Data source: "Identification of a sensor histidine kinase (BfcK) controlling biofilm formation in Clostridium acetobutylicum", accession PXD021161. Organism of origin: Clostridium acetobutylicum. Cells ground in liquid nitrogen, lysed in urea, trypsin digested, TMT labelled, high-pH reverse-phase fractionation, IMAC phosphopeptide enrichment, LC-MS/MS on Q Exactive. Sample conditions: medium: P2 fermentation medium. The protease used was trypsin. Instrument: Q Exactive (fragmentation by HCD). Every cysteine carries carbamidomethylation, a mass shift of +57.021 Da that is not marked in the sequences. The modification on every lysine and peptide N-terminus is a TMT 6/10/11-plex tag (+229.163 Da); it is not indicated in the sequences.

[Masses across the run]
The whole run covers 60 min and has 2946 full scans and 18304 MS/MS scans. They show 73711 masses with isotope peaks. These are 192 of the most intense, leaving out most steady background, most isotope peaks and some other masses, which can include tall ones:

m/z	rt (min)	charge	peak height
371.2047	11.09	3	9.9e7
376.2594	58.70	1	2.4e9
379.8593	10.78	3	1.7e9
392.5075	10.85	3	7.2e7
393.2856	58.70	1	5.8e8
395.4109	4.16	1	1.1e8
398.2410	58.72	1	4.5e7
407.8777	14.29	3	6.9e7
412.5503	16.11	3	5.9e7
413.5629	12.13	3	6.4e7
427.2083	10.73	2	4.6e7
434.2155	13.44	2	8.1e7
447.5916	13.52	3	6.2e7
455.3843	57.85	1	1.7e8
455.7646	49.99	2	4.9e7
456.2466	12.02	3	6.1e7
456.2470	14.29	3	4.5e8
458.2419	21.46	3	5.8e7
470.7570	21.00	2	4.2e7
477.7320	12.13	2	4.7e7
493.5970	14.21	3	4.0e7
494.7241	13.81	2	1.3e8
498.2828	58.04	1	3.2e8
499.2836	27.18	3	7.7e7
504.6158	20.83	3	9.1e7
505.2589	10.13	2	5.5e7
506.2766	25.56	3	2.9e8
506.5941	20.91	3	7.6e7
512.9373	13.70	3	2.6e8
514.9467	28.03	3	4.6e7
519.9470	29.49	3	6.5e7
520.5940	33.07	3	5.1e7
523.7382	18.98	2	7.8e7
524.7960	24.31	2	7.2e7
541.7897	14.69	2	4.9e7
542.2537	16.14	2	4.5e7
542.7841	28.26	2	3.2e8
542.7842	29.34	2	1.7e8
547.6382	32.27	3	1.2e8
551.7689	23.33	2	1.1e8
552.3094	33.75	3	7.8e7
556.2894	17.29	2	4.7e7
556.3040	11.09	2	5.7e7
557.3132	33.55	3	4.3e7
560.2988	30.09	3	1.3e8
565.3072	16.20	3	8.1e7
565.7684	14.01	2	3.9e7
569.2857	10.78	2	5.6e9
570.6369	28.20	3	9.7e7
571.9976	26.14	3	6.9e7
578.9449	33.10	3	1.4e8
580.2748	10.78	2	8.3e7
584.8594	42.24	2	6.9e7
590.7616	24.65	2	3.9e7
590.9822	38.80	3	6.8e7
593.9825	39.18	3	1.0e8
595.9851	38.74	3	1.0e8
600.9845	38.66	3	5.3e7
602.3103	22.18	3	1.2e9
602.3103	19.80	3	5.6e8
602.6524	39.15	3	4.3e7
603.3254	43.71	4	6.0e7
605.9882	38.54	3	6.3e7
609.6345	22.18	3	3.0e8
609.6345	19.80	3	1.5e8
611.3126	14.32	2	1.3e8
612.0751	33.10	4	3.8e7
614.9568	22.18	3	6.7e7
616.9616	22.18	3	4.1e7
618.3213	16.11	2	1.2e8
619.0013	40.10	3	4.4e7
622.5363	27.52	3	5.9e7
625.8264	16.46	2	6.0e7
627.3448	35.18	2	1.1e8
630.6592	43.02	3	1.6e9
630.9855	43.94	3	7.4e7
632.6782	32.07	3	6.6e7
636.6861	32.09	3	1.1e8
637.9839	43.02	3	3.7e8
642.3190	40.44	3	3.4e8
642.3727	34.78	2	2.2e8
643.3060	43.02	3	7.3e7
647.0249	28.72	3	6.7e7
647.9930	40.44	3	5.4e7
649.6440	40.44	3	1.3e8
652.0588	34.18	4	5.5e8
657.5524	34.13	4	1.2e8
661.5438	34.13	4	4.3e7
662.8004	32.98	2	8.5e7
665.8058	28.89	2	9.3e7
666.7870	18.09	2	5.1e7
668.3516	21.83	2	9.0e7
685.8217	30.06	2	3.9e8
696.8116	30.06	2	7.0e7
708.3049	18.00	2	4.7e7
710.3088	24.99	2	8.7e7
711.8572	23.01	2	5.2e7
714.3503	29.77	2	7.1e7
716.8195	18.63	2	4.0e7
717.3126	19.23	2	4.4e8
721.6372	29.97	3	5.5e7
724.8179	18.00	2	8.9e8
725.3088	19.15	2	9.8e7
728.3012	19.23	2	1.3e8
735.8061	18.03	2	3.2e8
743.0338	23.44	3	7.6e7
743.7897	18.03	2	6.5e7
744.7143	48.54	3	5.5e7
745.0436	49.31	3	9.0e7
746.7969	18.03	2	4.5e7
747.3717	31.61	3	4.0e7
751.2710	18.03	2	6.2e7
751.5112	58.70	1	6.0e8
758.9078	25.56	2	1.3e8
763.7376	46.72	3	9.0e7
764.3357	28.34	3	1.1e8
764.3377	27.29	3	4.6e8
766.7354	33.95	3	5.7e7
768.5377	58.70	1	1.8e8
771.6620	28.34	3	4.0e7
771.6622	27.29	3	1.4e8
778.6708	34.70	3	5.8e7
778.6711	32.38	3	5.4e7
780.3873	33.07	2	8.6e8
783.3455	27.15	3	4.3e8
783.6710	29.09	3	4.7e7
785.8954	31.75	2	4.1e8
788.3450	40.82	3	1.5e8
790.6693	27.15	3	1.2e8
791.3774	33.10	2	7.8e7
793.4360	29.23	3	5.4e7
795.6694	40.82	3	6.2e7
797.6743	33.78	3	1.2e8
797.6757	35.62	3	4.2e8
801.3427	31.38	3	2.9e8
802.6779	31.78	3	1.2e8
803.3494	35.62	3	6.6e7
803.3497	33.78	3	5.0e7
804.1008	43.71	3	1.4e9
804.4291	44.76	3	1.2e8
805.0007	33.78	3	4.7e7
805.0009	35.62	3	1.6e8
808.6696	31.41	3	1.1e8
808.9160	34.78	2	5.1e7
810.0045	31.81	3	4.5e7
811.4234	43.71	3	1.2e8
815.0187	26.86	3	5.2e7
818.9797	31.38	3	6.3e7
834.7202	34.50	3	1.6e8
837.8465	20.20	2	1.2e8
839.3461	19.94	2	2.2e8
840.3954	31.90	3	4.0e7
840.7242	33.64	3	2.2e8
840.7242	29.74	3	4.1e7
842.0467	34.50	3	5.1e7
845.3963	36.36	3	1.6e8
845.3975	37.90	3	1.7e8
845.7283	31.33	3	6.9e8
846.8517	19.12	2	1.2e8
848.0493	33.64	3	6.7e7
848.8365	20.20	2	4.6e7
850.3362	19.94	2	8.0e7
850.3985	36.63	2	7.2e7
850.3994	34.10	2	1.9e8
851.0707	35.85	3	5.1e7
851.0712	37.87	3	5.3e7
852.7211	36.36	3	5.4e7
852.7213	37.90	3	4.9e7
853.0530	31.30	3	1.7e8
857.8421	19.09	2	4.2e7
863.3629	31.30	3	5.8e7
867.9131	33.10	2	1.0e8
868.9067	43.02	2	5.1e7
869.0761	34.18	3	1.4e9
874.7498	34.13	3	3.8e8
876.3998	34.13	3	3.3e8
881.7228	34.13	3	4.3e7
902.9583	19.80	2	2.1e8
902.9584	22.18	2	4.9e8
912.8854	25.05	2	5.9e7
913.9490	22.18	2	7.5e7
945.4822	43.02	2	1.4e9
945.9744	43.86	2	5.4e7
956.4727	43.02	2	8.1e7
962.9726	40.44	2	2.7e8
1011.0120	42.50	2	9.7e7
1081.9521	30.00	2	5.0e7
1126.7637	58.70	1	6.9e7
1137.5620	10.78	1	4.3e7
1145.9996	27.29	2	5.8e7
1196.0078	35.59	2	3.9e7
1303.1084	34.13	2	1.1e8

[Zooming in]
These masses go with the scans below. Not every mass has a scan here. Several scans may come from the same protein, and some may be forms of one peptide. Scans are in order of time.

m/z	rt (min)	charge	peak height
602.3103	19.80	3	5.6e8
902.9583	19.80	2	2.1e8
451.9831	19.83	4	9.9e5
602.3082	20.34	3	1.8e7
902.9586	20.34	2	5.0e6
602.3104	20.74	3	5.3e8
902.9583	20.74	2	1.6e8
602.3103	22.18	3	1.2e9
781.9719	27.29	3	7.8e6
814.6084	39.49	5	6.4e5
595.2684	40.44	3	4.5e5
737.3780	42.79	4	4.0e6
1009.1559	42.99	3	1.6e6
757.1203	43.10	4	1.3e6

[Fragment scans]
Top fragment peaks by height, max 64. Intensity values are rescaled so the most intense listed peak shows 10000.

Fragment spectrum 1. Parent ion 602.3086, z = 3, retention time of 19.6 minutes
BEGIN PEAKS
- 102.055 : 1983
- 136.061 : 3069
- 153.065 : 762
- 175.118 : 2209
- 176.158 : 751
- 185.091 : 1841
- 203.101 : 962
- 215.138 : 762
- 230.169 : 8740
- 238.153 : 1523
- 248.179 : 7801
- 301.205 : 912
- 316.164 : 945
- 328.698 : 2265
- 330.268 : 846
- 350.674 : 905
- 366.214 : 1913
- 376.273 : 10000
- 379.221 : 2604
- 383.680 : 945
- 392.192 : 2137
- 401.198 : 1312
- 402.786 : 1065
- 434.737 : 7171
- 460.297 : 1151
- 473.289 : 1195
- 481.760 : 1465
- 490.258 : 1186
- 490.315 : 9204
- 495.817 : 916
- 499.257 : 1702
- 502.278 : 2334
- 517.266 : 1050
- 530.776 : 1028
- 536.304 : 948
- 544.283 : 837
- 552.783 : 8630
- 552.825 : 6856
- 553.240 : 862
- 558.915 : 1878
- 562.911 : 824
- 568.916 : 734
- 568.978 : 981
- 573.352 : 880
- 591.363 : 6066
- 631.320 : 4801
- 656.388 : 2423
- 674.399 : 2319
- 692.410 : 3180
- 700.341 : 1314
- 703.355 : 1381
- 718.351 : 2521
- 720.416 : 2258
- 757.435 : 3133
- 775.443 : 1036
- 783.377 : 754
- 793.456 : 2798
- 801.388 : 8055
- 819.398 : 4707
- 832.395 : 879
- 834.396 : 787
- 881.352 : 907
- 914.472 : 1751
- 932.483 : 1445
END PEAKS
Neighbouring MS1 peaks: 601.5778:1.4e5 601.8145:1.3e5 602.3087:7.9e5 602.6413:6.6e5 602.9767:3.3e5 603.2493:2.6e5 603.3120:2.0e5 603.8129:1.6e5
Explained peaks:
- y1, 376.273
- y2, 490.315
- y3, 591.363
- y4, 692.410
- y5, 793.456
- y7(2+), 544.283
- b1, 301.205
- b3, 502.278
- b4, 631.320
- b5, 718.351
- y2-NH3, 473.289
- y3-H2O, 573.352
- y4-H2O, 674.399
- y5-H2O, 775.443
- b5-H2O, 700.341
- b6-H3PO4, 801.388
- b6-H2O, 881.352
- b7-H3PO4, 914.472
- immonium E, 102.055
- whole tag, 230.169
Best candidate: ASNEST(ph)ITTTNK, 60% or ASNES(ph)TITTTNK, 25% or ASNESTIT(ph)TTNK, 10%
Source protein: Probable serine/threonine-protein kinase CA_C1728 (CA_C1728, Q97IC2)

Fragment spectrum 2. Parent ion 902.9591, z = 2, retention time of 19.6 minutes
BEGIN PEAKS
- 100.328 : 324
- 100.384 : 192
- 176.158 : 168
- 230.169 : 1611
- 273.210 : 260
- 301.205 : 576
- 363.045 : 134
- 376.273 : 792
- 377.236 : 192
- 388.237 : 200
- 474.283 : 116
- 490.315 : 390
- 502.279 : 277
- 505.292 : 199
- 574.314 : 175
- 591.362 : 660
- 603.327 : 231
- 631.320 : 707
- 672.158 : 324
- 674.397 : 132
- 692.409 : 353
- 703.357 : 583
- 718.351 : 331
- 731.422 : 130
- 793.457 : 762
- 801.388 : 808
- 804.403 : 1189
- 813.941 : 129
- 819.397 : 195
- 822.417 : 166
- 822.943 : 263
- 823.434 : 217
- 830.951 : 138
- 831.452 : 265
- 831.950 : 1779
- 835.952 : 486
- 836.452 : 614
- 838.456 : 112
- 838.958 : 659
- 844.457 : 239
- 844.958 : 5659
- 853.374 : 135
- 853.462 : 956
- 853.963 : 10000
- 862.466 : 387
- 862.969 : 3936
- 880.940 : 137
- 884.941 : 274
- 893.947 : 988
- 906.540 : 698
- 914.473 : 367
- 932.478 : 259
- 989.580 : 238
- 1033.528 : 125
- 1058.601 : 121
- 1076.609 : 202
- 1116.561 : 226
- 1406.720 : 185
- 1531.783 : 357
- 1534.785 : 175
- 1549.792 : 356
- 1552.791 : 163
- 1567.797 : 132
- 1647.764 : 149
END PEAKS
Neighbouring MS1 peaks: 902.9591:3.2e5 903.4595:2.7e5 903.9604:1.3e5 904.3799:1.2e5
Explained peaks:
- y1, 376.273
- y2, 490.315
- y3, 591.362
- y4, 692.409
- y5, 793.457
- y6, 906.540
- b1, 301.205
- b2, 388.237
- b3, 502.279
- b4, 631.320
- b5, 718.351
- y4-H2O, 674.397
- y7-H3PO4, 989.580
- y8-H3PO4, 1076.609
- y9-H3PO4(2+), 603.327
- y11-H3PO4, 1406.720
- b6-H3PO4, 801.388
- b7-H3PO4, 914.473
- b9-H3PO4, 1116.561
- a1, 273.210
- a3, 474.283
- prec-H3PO4(2+), 853.963
- prec-H2O(2+), 893.947
- whole tag, 230.169
Best candidate: ASNEST(ph)ITTTNK, 80% or ASNESTITT(ph)TNK, 10% or ASNESTIT(ph)TTNK, 5%
Source protein: Probable serine/threonine-protein kinase CA_C1728 (CA_C1728, Q97IC2)

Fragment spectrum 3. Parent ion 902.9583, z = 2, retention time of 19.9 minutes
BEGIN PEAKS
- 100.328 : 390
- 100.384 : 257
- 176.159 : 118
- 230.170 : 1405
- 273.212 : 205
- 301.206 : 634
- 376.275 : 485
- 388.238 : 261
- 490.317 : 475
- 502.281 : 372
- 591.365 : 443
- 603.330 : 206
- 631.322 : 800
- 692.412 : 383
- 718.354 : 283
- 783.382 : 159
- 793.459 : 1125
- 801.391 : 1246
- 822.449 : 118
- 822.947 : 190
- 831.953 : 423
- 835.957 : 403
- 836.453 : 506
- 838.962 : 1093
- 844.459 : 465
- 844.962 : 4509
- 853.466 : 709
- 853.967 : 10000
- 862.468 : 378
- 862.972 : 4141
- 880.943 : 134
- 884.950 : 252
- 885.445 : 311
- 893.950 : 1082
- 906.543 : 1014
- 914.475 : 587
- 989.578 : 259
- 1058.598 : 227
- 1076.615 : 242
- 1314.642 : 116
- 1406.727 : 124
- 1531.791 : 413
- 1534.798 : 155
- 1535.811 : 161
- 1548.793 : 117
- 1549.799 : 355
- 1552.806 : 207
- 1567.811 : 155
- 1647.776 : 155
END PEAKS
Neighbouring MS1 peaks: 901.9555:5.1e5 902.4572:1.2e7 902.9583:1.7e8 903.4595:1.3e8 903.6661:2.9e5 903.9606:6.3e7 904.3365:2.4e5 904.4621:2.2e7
Explained peaks:
- y1, 376.275
- y2, 490.317
- y3, 591.365
- y4, 692.412
- y5, 793.459
- y6, 906.543
- b1, 301.206
- b2, 388.238
- b3, 502.281
- b4, 631.322
- b5, 718.354
- y7-H3PO4, 989.578
- y8-H3PO4, 1076.615
- y9-H3PO4(2+), 603.330
- y11-H3PO4, 1406.727
- b6-H3PO4, 801.391
- b7-H3PO4, 914.475
- a1, 273.212
- prec-H3PO4(2+), 853.967
- prec-H2O(2+), 893.950
- whole tag, 230.170
Best candidate: ASNEST(ph)ITTTNK, 95%
Source protein: Probable serine/threonine-protein kinase CA_C1728 (CA_C1728, Q97IC2)

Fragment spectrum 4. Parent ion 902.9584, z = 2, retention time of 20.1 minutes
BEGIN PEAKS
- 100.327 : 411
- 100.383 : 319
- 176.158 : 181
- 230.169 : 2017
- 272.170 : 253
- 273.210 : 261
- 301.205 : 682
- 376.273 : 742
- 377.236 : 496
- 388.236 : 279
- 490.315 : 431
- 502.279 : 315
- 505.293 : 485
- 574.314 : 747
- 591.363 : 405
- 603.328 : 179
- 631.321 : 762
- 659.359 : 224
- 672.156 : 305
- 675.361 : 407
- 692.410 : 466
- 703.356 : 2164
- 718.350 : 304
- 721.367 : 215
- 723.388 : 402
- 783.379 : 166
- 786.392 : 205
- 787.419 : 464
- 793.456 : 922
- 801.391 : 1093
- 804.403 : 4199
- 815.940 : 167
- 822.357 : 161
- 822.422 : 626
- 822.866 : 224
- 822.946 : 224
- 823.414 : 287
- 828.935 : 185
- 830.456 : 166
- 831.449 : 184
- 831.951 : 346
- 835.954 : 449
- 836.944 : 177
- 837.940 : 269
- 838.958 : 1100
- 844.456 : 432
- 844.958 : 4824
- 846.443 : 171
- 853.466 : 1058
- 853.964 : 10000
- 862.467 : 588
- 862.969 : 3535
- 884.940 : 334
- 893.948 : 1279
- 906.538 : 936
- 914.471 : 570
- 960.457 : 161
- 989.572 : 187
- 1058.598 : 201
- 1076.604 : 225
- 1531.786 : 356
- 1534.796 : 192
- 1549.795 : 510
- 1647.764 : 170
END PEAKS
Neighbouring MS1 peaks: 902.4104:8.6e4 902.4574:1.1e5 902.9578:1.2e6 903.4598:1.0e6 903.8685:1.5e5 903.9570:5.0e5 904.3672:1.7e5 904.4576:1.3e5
The same precursor as scan 3 and at about the same time. Shared peaks include that scan's b4, b5, y1, y2, y3, y4, y5 and y6.
Explained peaks:
- y1, 376.273
- y2, 490.315
- y3, 591.363
- y4, 692.410
- y5, 793.456
- y6, 906.538
- b1, 301.205
- b2, 388.236
- b3, 502.279
- b4, 631.321
- b5, 718.350
- y7-H3PO4, 989.572
- y8-H3PO4, 1076.604
- y9-H3PO4(2+), 603.328
- b6-H3PO4, 801.391
- b7-H3PO4, 914.471
- a1, 273.210
- prec-H3PO4(2+), 853.964
- prec-H2O(2+), 893.948
- whole tag, 230.169
Best candidate: ASNEST(ph)ITTTNK, 95%
Source protein: Probable serine/threonine-protein kinase CA_C1728 (CA_C1728, Q97IC2)

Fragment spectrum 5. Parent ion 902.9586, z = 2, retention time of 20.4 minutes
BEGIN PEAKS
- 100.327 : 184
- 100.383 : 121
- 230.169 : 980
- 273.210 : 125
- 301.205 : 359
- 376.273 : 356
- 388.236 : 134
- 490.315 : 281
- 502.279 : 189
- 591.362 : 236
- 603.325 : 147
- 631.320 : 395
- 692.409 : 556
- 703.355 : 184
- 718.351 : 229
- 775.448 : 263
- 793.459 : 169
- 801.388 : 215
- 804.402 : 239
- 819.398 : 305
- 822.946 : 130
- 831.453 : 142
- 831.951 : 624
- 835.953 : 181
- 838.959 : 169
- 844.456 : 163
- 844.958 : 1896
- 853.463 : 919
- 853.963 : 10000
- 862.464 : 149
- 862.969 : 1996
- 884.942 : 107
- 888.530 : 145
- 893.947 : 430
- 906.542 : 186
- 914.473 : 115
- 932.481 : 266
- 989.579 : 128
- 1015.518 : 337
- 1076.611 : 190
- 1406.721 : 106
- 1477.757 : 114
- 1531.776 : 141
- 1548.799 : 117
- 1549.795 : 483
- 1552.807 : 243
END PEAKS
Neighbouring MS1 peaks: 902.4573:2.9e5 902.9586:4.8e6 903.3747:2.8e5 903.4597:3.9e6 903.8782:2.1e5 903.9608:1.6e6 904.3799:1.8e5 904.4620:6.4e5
Same precursor as scan 4 and at about the same time. A modification may sit on another residue here, which would move the fragments between the two sites. Shared peaks include that scan's b2, b3, b4, b5, y1, y2, y3 and y4.
Explained peaks:
- y1, 376.273
- y2, 490.315
- y3, 591.362
- y4, 692.409
- b1, 301.205
- b2, 388.236
- b3, 502.279
- b4, 631.320
- b5, 718.351
- b6, 819.398
- b7, 932.481
- y5-H3PO4, 775.448
- y6-H3PO4, 888.530
- y7-H3PO4, 989.579
- y8-H3PO4, 1076.611
- y9-H3PO4(2+), 603.325
- y11-H3PO4, 1406.721
- b6-H2O, 801.388
- b7-H2O, 914.473
- b8-H3PO4, 1015.518
- a1, 273.210
- prec-H3PO4(2+), 853.963
- prec-H2O(2+), 893.947
- whole tag, 230.169
Best candidate: ASNESTIT(ph)TTNK, 80% or ASNEST(ph)ITTTNK, 15%
Source protein: Probable serine/threonine-protein kinase CA_C1728 (CA_C1728, Q97IC2)

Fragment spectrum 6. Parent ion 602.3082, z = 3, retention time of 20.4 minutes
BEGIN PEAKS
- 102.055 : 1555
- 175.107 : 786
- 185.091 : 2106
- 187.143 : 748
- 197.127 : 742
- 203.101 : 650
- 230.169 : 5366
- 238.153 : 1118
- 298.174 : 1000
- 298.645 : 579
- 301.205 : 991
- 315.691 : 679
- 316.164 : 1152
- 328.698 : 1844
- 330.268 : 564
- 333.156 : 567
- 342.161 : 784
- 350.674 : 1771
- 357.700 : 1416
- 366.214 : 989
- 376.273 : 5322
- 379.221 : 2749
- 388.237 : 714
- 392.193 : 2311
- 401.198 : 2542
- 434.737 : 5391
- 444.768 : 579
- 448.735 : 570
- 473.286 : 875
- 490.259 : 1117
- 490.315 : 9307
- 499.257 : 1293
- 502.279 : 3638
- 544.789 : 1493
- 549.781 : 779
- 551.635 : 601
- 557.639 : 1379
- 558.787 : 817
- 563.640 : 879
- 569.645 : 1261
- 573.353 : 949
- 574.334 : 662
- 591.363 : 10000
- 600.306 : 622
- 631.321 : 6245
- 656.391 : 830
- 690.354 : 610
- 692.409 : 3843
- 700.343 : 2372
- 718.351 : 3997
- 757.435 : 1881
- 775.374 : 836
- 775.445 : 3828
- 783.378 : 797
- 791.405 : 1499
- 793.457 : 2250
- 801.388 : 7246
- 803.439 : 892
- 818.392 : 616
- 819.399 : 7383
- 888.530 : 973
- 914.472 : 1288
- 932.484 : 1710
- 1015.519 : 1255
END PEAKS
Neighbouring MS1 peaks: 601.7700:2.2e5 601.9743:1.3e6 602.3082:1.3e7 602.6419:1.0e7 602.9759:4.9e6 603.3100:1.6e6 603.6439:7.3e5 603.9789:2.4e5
The same neutral mass as scan 4, in a different charge state and at about the same time. A modification may sit on another residue here, which would move the fragments between the two sites. The peaks in common include scan 4's b2, b3, b4, b5, y1, y2, y3 and y4.
Explained peaks:
- y1, 376.273
- y2, 490.315
- y3, 591.363
- y4, 692.409
- b1, 301.205
- b2, 388.237
- b3, 502.279
- b4, 631.321
- b5, 718.351
- b6, 819.399
- b7, 932.484
- y2-NH3, 473.286
- y3-H2O, 573.353
- y3-NH3, 574.334
- y5-H3PO4, 775.445
- y6-H3PO4, 888.530
- y6-H3PO4(2+), 444.768
- b5-H2O, 700.343
- b6-H2O, 801.388
- b7-H2O, 914.472
- b8-H3PO4, 1015.519
- a5, 690.354
- a6, 791.405
- prec-H3PO4(3+), 569.645
- internal TT-CO, 175.107
- internal TT-H2O, 185.091
- internal TT, 203.101
- immonium E, 102.055
- whole tag, 230.169
Best candidate: ASNESTIT(ph)TTNK, 90%
Source protein: Probable serine/threonine-protein kinase CA_C1728 (CA_C1728, Q97IC2)

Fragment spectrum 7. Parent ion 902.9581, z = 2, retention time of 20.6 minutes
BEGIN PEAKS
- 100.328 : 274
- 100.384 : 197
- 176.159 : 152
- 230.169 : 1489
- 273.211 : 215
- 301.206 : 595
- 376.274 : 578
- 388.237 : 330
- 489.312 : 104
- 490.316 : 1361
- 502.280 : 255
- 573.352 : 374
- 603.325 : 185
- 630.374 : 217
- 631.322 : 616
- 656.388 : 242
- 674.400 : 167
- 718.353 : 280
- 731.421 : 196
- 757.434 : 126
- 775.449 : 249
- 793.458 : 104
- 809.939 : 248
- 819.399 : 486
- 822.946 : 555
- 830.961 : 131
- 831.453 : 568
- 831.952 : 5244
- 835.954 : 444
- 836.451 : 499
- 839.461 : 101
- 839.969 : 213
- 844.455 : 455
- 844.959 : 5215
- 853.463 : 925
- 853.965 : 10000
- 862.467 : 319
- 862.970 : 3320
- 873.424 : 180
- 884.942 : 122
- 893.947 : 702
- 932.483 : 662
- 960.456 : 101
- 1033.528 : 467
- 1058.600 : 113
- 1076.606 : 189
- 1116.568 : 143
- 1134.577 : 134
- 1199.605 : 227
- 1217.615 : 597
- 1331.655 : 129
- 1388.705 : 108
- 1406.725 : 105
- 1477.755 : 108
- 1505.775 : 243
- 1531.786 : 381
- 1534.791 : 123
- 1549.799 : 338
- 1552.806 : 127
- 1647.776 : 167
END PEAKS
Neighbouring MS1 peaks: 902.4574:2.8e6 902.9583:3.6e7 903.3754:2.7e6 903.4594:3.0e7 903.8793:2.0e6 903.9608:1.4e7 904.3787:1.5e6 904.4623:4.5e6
The same precursor as scan 3. A modification may sit on another residue here, which would move the fragments between the two sites. Shared peaks include that scan's b1, b2, b3, b4, b5, y1 and y2.
Explained peaks:
- y1, 376.274
- y2, 490.316
- y5, 873.424
- b1, 301.206
- b2, 388.237
- b3, 502.280
- b4, 631.322
- b5, 718.353
- b6, 819.399
- b7, 932.483
- b8, 1033.528
- b9, 1134.577
- y3-H3PO4, 573.352
- y4-H3PO4, 674.400
- y5-H3PO4, 775.449
- y8-H3PO4, 1076.606
- y9-H3PO4(2+), 603.325
- y11-H3PO4, 1406.725
- b9-H2O, 1116.568
- b10-H3PO4, 1217.615
- b11-H3PO4, 1331.655
- a1, 273.211
- prec-H3PO4(2+), 853.965
- prec-H2O(2+), 893.947
- whole tag, 230.169
Best candidate: ASNESTITTT(ph)NK, 98%
Source protein: Probable serine/threonine-protein kinase CA_C1728 (CA_C1728, Q97IC2)

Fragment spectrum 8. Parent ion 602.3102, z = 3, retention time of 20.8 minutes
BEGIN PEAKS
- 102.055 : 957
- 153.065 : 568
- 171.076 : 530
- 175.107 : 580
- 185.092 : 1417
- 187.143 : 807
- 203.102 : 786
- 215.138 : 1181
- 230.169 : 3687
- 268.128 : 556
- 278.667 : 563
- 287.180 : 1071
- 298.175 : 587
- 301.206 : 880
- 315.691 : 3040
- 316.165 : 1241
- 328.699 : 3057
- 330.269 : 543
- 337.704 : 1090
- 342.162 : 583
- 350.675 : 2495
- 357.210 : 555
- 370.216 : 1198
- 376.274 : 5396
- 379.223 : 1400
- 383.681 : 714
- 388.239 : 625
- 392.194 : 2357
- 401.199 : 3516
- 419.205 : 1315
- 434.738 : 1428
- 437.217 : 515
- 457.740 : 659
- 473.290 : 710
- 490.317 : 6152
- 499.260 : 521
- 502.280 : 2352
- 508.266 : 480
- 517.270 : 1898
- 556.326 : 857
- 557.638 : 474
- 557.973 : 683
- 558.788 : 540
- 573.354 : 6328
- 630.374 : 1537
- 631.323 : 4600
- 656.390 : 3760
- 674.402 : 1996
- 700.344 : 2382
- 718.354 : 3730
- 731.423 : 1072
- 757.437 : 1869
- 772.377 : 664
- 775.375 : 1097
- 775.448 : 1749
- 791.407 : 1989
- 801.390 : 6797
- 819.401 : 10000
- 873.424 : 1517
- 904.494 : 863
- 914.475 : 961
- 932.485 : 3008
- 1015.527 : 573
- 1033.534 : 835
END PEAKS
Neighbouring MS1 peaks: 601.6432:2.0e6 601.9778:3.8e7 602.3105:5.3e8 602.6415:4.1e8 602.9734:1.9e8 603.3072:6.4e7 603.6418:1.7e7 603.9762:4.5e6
The same precursor as scan 6 and at about the same time. A modification may sit on another residue here, which would move the fragments between the two sites. The peaks in common include that scan's b2, b3, b4, b5, b6, b7, y1 and y2.
Explained peaks:
- y1, 376.274
- y2, 490.317
- y4, 772.377
- y5, 873.424
- y5(2+), 437.217
- b1, 301.206
- b2, 388.239
- b3, 502.280
- b4, 631.323
- b5, 718.354
- b6, 819.401
- b7, 932.485
- b8, 1033.534
- y2-NH3, 473.290
- y3-H3PO4, 573.354
- y3-H3PO4(2+), 287.180
- y4-H3PO4, 674.402
- y4-H3PO4(2+), 337.704
- y5-H3PO4, 775.448
- b5-H2O, 700.344
- b6-H2O, 801.390
- b7-H2O, 914.475
- b8-H2O, 1015.527
- a6, 791.407
- a7, 904.494
- internal TT-CO, 175.107
- internal TT-H2O, 185.092
- internal TI-CO, 187.143
- internal TT, 203.102
- internal TI, 215.138
- immonium E, 102.055
- whole tag, 230.169
Best candidate: ASNESTITTT(ph)NK, 98%
Source protein: Probable serine/threonine-protein kinase CA_C1728 (CA_C1728, Q97IC2)

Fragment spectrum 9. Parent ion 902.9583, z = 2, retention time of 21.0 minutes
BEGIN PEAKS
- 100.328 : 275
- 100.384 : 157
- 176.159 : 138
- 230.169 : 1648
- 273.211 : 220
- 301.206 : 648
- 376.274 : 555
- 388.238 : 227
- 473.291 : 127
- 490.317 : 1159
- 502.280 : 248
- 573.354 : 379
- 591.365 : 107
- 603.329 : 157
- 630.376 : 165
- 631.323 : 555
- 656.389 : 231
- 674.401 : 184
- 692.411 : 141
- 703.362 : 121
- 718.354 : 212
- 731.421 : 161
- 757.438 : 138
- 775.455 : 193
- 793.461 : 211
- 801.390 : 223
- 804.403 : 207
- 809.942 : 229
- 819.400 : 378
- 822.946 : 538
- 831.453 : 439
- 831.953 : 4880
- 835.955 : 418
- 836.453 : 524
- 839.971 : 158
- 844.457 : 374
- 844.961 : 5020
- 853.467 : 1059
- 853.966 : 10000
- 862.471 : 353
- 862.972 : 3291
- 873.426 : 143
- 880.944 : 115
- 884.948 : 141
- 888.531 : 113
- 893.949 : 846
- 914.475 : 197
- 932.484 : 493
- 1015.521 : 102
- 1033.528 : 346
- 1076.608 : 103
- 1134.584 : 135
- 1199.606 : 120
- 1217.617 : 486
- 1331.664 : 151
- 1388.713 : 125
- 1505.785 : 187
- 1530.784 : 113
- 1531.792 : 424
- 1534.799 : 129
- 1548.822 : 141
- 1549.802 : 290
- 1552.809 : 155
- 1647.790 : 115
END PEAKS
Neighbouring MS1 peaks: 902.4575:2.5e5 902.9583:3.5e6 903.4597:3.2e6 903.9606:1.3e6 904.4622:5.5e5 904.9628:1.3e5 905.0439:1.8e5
Explained peaks:
- y1, 376.274
- y2, 490.317
- y3, 591.365
- y4, 692.411
- y5, 873.426
- b1, 301.206
- b2, 388.238
- b3, 502.280
- b4, 631.323
- b5, 718.354
- b6, 819.400
- b7, 932.484
- y2-NH3, 473.291
- y3-H2O, 573.354
- y4-H2O, 674.401
- y5-H3PO4, 775.455
- y6-H3PO4, 888.531
- y8-H3PO4, 1076.608
- y9-H3PO4(2+), 603.329
- b6-H2O, 801.390
- b7-H2O, 914.475
- b8-H3PO4, 1015.521
- b10-H3PO4, 1217.617
- b11-H3PO4, 1331.664
- a1, 273.211
- prec-H3PO4(2+), 853.966
- prec-H2O(2+), 893.949
- whole tag, 230.169
Best candidate: ASNESTIT(ph)TTNK, 45% or ASNESTITT(ph)TNK, 25% or ASNESTITTT(ph)NK, 25%
Source protein: Probable serine/threonine-protein kinase CA_C1728 (CA_C1728, Q97IC2)

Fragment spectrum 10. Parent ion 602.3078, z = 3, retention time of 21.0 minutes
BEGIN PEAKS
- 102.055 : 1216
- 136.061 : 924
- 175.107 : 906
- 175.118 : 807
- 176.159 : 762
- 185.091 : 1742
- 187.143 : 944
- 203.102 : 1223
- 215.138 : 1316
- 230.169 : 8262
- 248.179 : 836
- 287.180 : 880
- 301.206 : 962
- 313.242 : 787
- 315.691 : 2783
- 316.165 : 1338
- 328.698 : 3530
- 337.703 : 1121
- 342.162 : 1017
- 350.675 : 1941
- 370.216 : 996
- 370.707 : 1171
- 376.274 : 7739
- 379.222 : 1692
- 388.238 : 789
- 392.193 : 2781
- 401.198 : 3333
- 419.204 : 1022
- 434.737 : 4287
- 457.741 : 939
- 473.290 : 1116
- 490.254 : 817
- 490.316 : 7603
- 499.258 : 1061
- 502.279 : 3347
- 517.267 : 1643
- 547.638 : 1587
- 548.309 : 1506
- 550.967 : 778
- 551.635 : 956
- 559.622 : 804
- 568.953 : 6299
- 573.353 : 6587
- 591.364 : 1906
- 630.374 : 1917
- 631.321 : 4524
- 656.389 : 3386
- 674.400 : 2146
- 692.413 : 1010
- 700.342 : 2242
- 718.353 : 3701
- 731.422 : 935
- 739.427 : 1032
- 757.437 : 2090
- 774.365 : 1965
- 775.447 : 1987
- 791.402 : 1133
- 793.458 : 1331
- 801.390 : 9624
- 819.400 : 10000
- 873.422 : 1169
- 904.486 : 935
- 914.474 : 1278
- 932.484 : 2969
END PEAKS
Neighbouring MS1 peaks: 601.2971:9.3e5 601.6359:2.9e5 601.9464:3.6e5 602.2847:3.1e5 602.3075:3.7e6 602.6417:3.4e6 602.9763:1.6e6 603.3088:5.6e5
The same neutral mass as scan 7, in a different charge state and at about the same time. Shared peaks include scan 7's b3, b4, b5, b6, b7, y1, y2 and y5.
Explained peaks:
- y1, 376.274
- y2, 490.316
- y5, 873.422
- b1, 301.206
- b2, 388.238
- b3, 502.279
- b4, 631.321
- b5, 718.353
- b6, 819.400
- b7, 932.484
- y2-NH3, 473.290
- y3-H3PO4, 573.353
- y3-H3PO4(2+), 287.180
- y4-H3PO4, 674.400
- y4-H3PO4(2+), 337.703
- y5-H3PO4, 775.447
- b5-H2O, 700.342
- b6-H2O, 801.390
- b7-H2O, 914.474
- a6, 791.402
- a7, 904.486
- internal TT-CO, 175.107
- internal TT-H2O, 185.091
- internal TI-CO, 187.143
- internal TT, 203.102
- internal TI, 215.138
- immonium E, 102.055
- whole tag, 230.169
Best candidate: ASNESTITTT(ph)NK, 65% or ASNESTITT(ph)TNK, 25% or ASNESTIT(ph)TTNK, 5%
Source protein: Probable serine/threonine-protein kinase CA_C1728 (CA_C1728, Q97IC2)

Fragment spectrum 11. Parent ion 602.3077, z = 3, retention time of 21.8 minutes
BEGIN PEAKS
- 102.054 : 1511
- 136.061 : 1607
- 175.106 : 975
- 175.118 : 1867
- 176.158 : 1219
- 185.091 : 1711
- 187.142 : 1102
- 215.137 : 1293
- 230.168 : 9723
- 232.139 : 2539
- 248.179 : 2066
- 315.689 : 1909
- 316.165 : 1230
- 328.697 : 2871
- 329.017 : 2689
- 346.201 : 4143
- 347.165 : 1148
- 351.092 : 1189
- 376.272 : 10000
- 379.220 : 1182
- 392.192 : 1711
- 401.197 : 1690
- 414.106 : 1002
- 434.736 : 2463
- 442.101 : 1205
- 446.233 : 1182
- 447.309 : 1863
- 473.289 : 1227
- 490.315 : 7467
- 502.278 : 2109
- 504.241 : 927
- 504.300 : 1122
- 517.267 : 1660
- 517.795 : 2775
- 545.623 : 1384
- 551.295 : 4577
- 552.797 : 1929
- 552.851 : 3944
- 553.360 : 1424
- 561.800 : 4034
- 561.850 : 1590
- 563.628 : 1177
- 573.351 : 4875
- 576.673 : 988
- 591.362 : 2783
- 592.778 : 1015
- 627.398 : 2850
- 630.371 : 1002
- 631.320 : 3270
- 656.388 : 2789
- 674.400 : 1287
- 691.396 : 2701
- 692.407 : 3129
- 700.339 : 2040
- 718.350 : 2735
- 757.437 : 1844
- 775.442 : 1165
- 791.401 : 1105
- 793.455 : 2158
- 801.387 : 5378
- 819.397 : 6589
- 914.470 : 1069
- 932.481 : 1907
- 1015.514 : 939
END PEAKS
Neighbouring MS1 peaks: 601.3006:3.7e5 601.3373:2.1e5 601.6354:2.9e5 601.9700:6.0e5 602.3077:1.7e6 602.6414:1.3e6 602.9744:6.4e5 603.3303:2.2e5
Explained peaks:
- y1, 376.272
- y2, 490.315
- y3, 591.362
- y4, 692.407
- b3, 502.278
- b4, 631.320
- b5, 718.350
- b6, 819.397
- b7, 932.481
- y2-NH3, 473.289
- y3-H2O, 573.351
- y4-H2O, 674.400
- y5-H3PO4, 775.442
- b5-H2O, 700.339
- b6-H2O, 801.387
- b7-H2O, 914.470
- b8-H3PO4, 1015.514
- a6, 791.401
- immonium E, 102.054
- whole tag, 230.168
Best candidate: ASNESTIT(ph)TTNK, 40% or ASNEST(ph)ITTTNK, 25% or ASNESTITT(ph)TNK, 15% or ASNESTITTT(ph)NK, 5%
Source protein: Probable serine/threonine-protein kinase CA_C1728 (CA_C1728, Q97IC2)

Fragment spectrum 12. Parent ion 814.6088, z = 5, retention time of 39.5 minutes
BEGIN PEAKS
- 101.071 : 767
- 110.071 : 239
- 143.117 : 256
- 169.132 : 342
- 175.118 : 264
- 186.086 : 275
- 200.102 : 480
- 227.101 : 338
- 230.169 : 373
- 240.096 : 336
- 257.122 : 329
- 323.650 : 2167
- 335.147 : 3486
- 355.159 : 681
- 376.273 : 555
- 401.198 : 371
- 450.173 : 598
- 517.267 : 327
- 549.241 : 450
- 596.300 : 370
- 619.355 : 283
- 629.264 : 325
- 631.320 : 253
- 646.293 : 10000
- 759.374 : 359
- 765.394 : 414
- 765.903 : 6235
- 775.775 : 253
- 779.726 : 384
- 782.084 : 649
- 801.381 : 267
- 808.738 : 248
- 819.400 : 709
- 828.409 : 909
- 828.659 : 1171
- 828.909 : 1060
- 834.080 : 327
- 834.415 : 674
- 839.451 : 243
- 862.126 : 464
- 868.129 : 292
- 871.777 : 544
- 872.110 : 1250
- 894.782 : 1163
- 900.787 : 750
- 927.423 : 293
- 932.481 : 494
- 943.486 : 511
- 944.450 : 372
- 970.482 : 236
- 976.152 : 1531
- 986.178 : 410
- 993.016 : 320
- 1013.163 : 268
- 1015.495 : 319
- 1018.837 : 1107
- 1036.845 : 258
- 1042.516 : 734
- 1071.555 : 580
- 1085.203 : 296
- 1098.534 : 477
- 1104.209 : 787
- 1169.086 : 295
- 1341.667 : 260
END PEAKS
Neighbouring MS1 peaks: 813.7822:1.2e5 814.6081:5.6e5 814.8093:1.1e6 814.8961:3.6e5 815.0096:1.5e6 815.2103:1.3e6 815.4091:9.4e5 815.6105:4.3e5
Explained peaks:
- y1, 175.118
- y2, 335.147
- y3, 450.173
- y4, 549.241
- y5, 646.293
- y5(2+), 323.650
- y6, 759.374
- y8, 944.450
- y9, 1015.495
- b4, 631.320
- b6, 819.400
- b7, 932.481
- b13(2+), 943.486
- b14(2+), 993.016
- b18(2+), 1169.086
- b18(3+), 779.726
- b19(3+), 834.080
- b20(3+), 871.777
- b21(3+), 900.787
- b23(3+), 976.152
- b24(3+), 1018.837
- b25(3+), 1042.516
- b26(3+), 1085.203
- b27(3+), 1104.209
- y5-NH3, 629.264
- y8-NH3, 927.423
- b6-H2O, 801.381
- b21-H2O(2+), 1341.667
- internal QG, 186.086
- internal QA, 200.102
- internal PE, 227.101
- internal AQG, 257.122
- internal PEQ, 355.159
- immonium Q, 101.071
- immonium H, 110.071
- whole tag, 230.169
- b19(3+)+i, 834.415
- b20(3+)+i, 872.110
Best candidate: ASNESTITT(ph)TNKVVGSAHYLSPEQAQGIPVDCR, 35% or ASNESTITTT(ph)NKVVGSAHYLSPEQAQGIPVDCR, 30% or ASNESTITTTNKVVGSAHYLS(ph)PEQAQGIPVDCR, 15% or ASNESTITTTNKVVGS(ph)AHYLSPEQAQGIPVDCR, 10%
Source protein: Probable serine/threonine-protein kinase CA_C1728 (CA_C1728, Q97IC2)

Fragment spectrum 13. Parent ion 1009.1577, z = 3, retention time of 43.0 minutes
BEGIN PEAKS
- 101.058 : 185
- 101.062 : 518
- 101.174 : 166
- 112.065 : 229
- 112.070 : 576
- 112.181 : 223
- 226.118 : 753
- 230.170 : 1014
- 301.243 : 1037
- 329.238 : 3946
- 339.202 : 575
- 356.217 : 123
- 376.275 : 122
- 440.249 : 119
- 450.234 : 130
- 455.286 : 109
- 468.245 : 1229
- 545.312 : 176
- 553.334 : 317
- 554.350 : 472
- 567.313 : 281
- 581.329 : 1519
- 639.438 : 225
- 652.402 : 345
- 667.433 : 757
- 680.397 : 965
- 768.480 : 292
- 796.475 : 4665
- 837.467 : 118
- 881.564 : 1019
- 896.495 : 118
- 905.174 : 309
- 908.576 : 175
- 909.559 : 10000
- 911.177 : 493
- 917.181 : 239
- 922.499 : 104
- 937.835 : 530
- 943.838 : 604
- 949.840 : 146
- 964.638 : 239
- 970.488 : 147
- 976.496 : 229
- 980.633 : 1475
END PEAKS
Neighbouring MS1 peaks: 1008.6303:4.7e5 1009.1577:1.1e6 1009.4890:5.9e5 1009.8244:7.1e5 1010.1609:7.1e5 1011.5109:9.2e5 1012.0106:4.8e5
Explained peaks: no assignments
Best candidate: unknown

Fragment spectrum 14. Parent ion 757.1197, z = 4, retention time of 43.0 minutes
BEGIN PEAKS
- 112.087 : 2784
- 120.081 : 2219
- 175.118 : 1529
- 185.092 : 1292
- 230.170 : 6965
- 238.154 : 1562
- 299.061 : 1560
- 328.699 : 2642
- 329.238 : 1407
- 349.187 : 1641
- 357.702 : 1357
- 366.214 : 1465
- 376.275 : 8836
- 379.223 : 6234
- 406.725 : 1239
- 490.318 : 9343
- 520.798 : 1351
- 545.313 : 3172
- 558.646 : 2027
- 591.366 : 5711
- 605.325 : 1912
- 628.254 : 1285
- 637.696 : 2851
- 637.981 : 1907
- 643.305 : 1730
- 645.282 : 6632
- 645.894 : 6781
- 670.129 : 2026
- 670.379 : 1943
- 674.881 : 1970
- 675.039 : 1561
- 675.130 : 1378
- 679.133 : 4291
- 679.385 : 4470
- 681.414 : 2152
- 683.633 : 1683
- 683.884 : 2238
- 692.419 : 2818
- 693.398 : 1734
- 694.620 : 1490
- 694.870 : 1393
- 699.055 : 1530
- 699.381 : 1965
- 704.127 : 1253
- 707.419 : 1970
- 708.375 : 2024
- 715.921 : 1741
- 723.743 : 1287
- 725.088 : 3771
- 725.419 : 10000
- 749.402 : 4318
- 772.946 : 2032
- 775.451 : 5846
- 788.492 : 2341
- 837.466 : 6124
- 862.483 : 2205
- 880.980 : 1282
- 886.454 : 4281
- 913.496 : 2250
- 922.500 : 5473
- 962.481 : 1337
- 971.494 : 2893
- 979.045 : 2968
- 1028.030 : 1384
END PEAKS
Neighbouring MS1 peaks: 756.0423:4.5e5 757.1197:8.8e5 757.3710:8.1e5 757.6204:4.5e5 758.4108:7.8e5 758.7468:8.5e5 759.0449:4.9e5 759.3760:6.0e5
Against scan 6, this peptide measures about 1220.55 Da heavier. Recurring here: that scan's y1, y2, y3 and y4.
Explained peaks:
- y1, 376.275
- y2, 490.318
- y3, 591.366
- y4, 692.419
- b1, 329.238
- b3, 545.313
- b5, 749.402
- b6, 862.483
- b8(2+), 645.894
- b9(2+), 681.414
- b12(2+), 886.454
- y5-H3PO4, 775.451
- b10-H3PO4(2+), 715.921
- b11-H3PO4(2+), 772.946
- b12-H3PO4(2+), 837.466
- b13-H3PO4(2+), 880.980
- b14-H3PO4(2+), 971.494
- b15-H3PO4(2+), 1028.030
- immonium F, 120.081
- whole tag, 230.170
Best candidate: VTDFGIAKAS(ph)NEST(ph)IT(ph)TTNK, 65% or VTDFGIAKAS(ph)NES(ph)TIT(ph)TTNK, 20% or VTDFGIAKAS(ph)NEST(ph)ITT(ph)TNK, 5%
Source protein: Probable serine/threonine-protein kinase CA_C1728 (CA_C1728, Q97IC2)

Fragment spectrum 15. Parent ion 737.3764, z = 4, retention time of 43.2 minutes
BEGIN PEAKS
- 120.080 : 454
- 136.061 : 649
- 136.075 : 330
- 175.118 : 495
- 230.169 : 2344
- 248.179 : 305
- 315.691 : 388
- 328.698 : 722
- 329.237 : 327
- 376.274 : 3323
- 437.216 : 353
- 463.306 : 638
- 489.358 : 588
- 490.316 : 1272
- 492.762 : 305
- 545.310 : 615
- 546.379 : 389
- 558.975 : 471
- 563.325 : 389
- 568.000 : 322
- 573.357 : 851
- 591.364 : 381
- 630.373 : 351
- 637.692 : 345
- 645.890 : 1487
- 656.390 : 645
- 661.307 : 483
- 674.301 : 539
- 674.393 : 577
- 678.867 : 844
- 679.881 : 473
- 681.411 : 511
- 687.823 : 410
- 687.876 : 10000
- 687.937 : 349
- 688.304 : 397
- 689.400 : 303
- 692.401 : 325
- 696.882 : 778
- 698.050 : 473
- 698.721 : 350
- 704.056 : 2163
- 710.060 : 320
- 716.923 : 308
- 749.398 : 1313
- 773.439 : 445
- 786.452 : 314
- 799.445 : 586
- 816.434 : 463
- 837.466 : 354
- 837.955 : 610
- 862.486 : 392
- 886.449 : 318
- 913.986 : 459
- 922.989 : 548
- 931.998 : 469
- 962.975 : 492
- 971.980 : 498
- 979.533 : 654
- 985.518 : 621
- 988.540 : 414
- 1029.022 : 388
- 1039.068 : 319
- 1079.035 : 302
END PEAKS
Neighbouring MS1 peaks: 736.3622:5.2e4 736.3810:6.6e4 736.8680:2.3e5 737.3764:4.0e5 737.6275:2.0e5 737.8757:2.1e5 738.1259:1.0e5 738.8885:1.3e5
Explained peaks:
- y1, 376.274
- y2, 490.316
- y3, 591.364
- y5(2+), 437.216
- b1, 329.237
- b3, 545.310
- b5, 749.398
- b6, 862.486
- b8(2+), 645.890
- b9(2+), 681.411
- b12(2+), 886.449
- y3-H2O, 573.357
- y4-H3PO4, 674.393
- b12-H3PO4(2+), 837.466
- b14-NH3(2+), 971.980
- b16-NH3(2+), 1079.035
- immonium F, 120.080
- whole tag, 230.169
Best candidate: VTDFGIAKAS(ph)NESTITT(ph)TNK picked at isotope +1, 20% or VTDFGIAKAS(ph)N(deam)ESTIT(ph)TTNK, 20% or VTDFGIAKAS(ph)NESTIT(ph)TTNK picked at isotope +1, 15% or VTDFGIAKAS(ph)NEST(ph)ITTTNK picked at isotope +1, 10%
Source protein: Probable serine/threonine-protein kinase CA_C1728 (CA_C1728, Q97IC2), if the peptide is right

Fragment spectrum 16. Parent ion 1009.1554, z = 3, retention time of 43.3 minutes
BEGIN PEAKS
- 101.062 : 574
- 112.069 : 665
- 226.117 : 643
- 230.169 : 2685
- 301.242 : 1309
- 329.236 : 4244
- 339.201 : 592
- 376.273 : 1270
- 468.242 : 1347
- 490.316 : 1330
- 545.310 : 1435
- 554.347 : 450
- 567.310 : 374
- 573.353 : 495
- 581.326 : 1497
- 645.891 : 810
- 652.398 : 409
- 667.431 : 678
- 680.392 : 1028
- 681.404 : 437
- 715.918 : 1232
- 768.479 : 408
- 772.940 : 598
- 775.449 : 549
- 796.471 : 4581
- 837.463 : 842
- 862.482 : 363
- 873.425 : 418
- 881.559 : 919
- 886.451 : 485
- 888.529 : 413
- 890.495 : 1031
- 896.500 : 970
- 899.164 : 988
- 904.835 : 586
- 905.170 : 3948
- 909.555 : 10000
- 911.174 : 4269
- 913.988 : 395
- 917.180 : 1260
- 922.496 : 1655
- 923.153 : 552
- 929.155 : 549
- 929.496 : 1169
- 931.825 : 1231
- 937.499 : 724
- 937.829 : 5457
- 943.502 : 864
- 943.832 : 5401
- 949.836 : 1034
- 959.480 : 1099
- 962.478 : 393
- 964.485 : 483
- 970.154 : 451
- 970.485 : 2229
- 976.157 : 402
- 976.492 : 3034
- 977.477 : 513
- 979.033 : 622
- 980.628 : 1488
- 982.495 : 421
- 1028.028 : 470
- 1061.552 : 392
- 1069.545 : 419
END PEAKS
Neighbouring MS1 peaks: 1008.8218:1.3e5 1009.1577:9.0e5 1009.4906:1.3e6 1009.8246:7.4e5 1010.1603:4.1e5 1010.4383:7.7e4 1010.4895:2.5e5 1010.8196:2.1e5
Compared with scan 8, the neutral mass is about 1220.54 Da heavier. Shared peaks include scan 8's y1, y2 and y5.
Explained peaks:
- y1, 376.273
- y2, 490.316
- y5, 873.425
- b1, 329.236
- b3, 545.310
- b6, 862.482
- b8(2+), 645.891
- b9(2+), 681.404
- b12(2+), 886.451
- y3-H3PO4, 573.353
- y5-H3PO4, 775.449
- y6-H3PO4, 888.529
- y7-H3PO4, 1069.545
- b10-H3PO4(2+), 715.918
- b11-H3PO4(2+), 772.940
- b12-H3PO4(2+), 837.463
- b15-H3PO4(2+), 1028.028
- a1, 301.242
- prec-H3PO4(3+), 976.492
- whole tag, 230.169
Best candidate: VTDFGIAKAS(ph)NEST(ph)ITTT(ph)NK, 70% or VTDFGIAKAS(ph)NES(ph)TITTT(ph)NK, 15% or VTDFGIAKAS(ph)NEST(ph)ITT(ph)TNK, 5%
Source protein: Probable serine/threonine-protein kinase CA_C1728 (CA_C1728, Q97IC2)

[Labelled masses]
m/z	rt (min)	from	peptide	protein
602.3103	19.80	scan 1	ASNEST(ph)ITTTNK (site uncertain)	CA_C1728
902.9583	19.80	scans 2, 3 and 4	ASNEST(ph)ITTTNK	CA_C1728
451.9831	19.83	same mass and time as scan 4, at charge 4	ASNEST(ph)ITTTNK	CA_C1728
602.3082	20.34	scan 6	ASNESTIT(ph)TTNK	CA_C1728
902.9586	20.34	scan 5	ASNESTIT(ph)TTNK (site uncertain)	CA_C1728
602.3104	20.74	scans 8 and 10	ASNESTITTT(ph)NK	CA_C1728
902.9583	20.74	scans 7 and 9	ASNESTITTT(ph)NK	CA_C1728
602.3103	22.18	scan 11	ASNESTIT(ph)TTNK (site uncertain)	CA_C1728
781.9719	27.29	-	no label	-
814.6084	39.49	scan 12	ASNESTITT(ph)TNKVVGSAHYLSPEQAQGIPVDCR (site uncertain)	CA_C1728
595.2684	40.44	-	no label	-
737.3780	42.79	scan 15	VTDFGIAKAS(ph)NESTITT(ph)TNK picked at isotope +1 (only a guess)	CA_C1728, if the peptide is right
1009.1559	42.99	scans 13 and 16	VTDFGIAKAS(ph)NEST(ph)ITTT(ph)NK (site uncertain)	CA_C1728
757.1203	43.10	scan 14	VTDFGIAKAS(ph)NEST(ph)IT(ph)TTNK (site uncertain)	CA_C1728

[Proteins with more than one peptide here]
- Scans 1, 2, 3, 4, 5, 6, 7, 8, 9, 10, 11, 12, 14 and 16: 3 peptides of Probable serine/threonine-protein kinase CA_C1728 (CA_C1728, Q97IC2). These scans cover residues 149-189 of its 657 residues. Scan 15 may belong here too.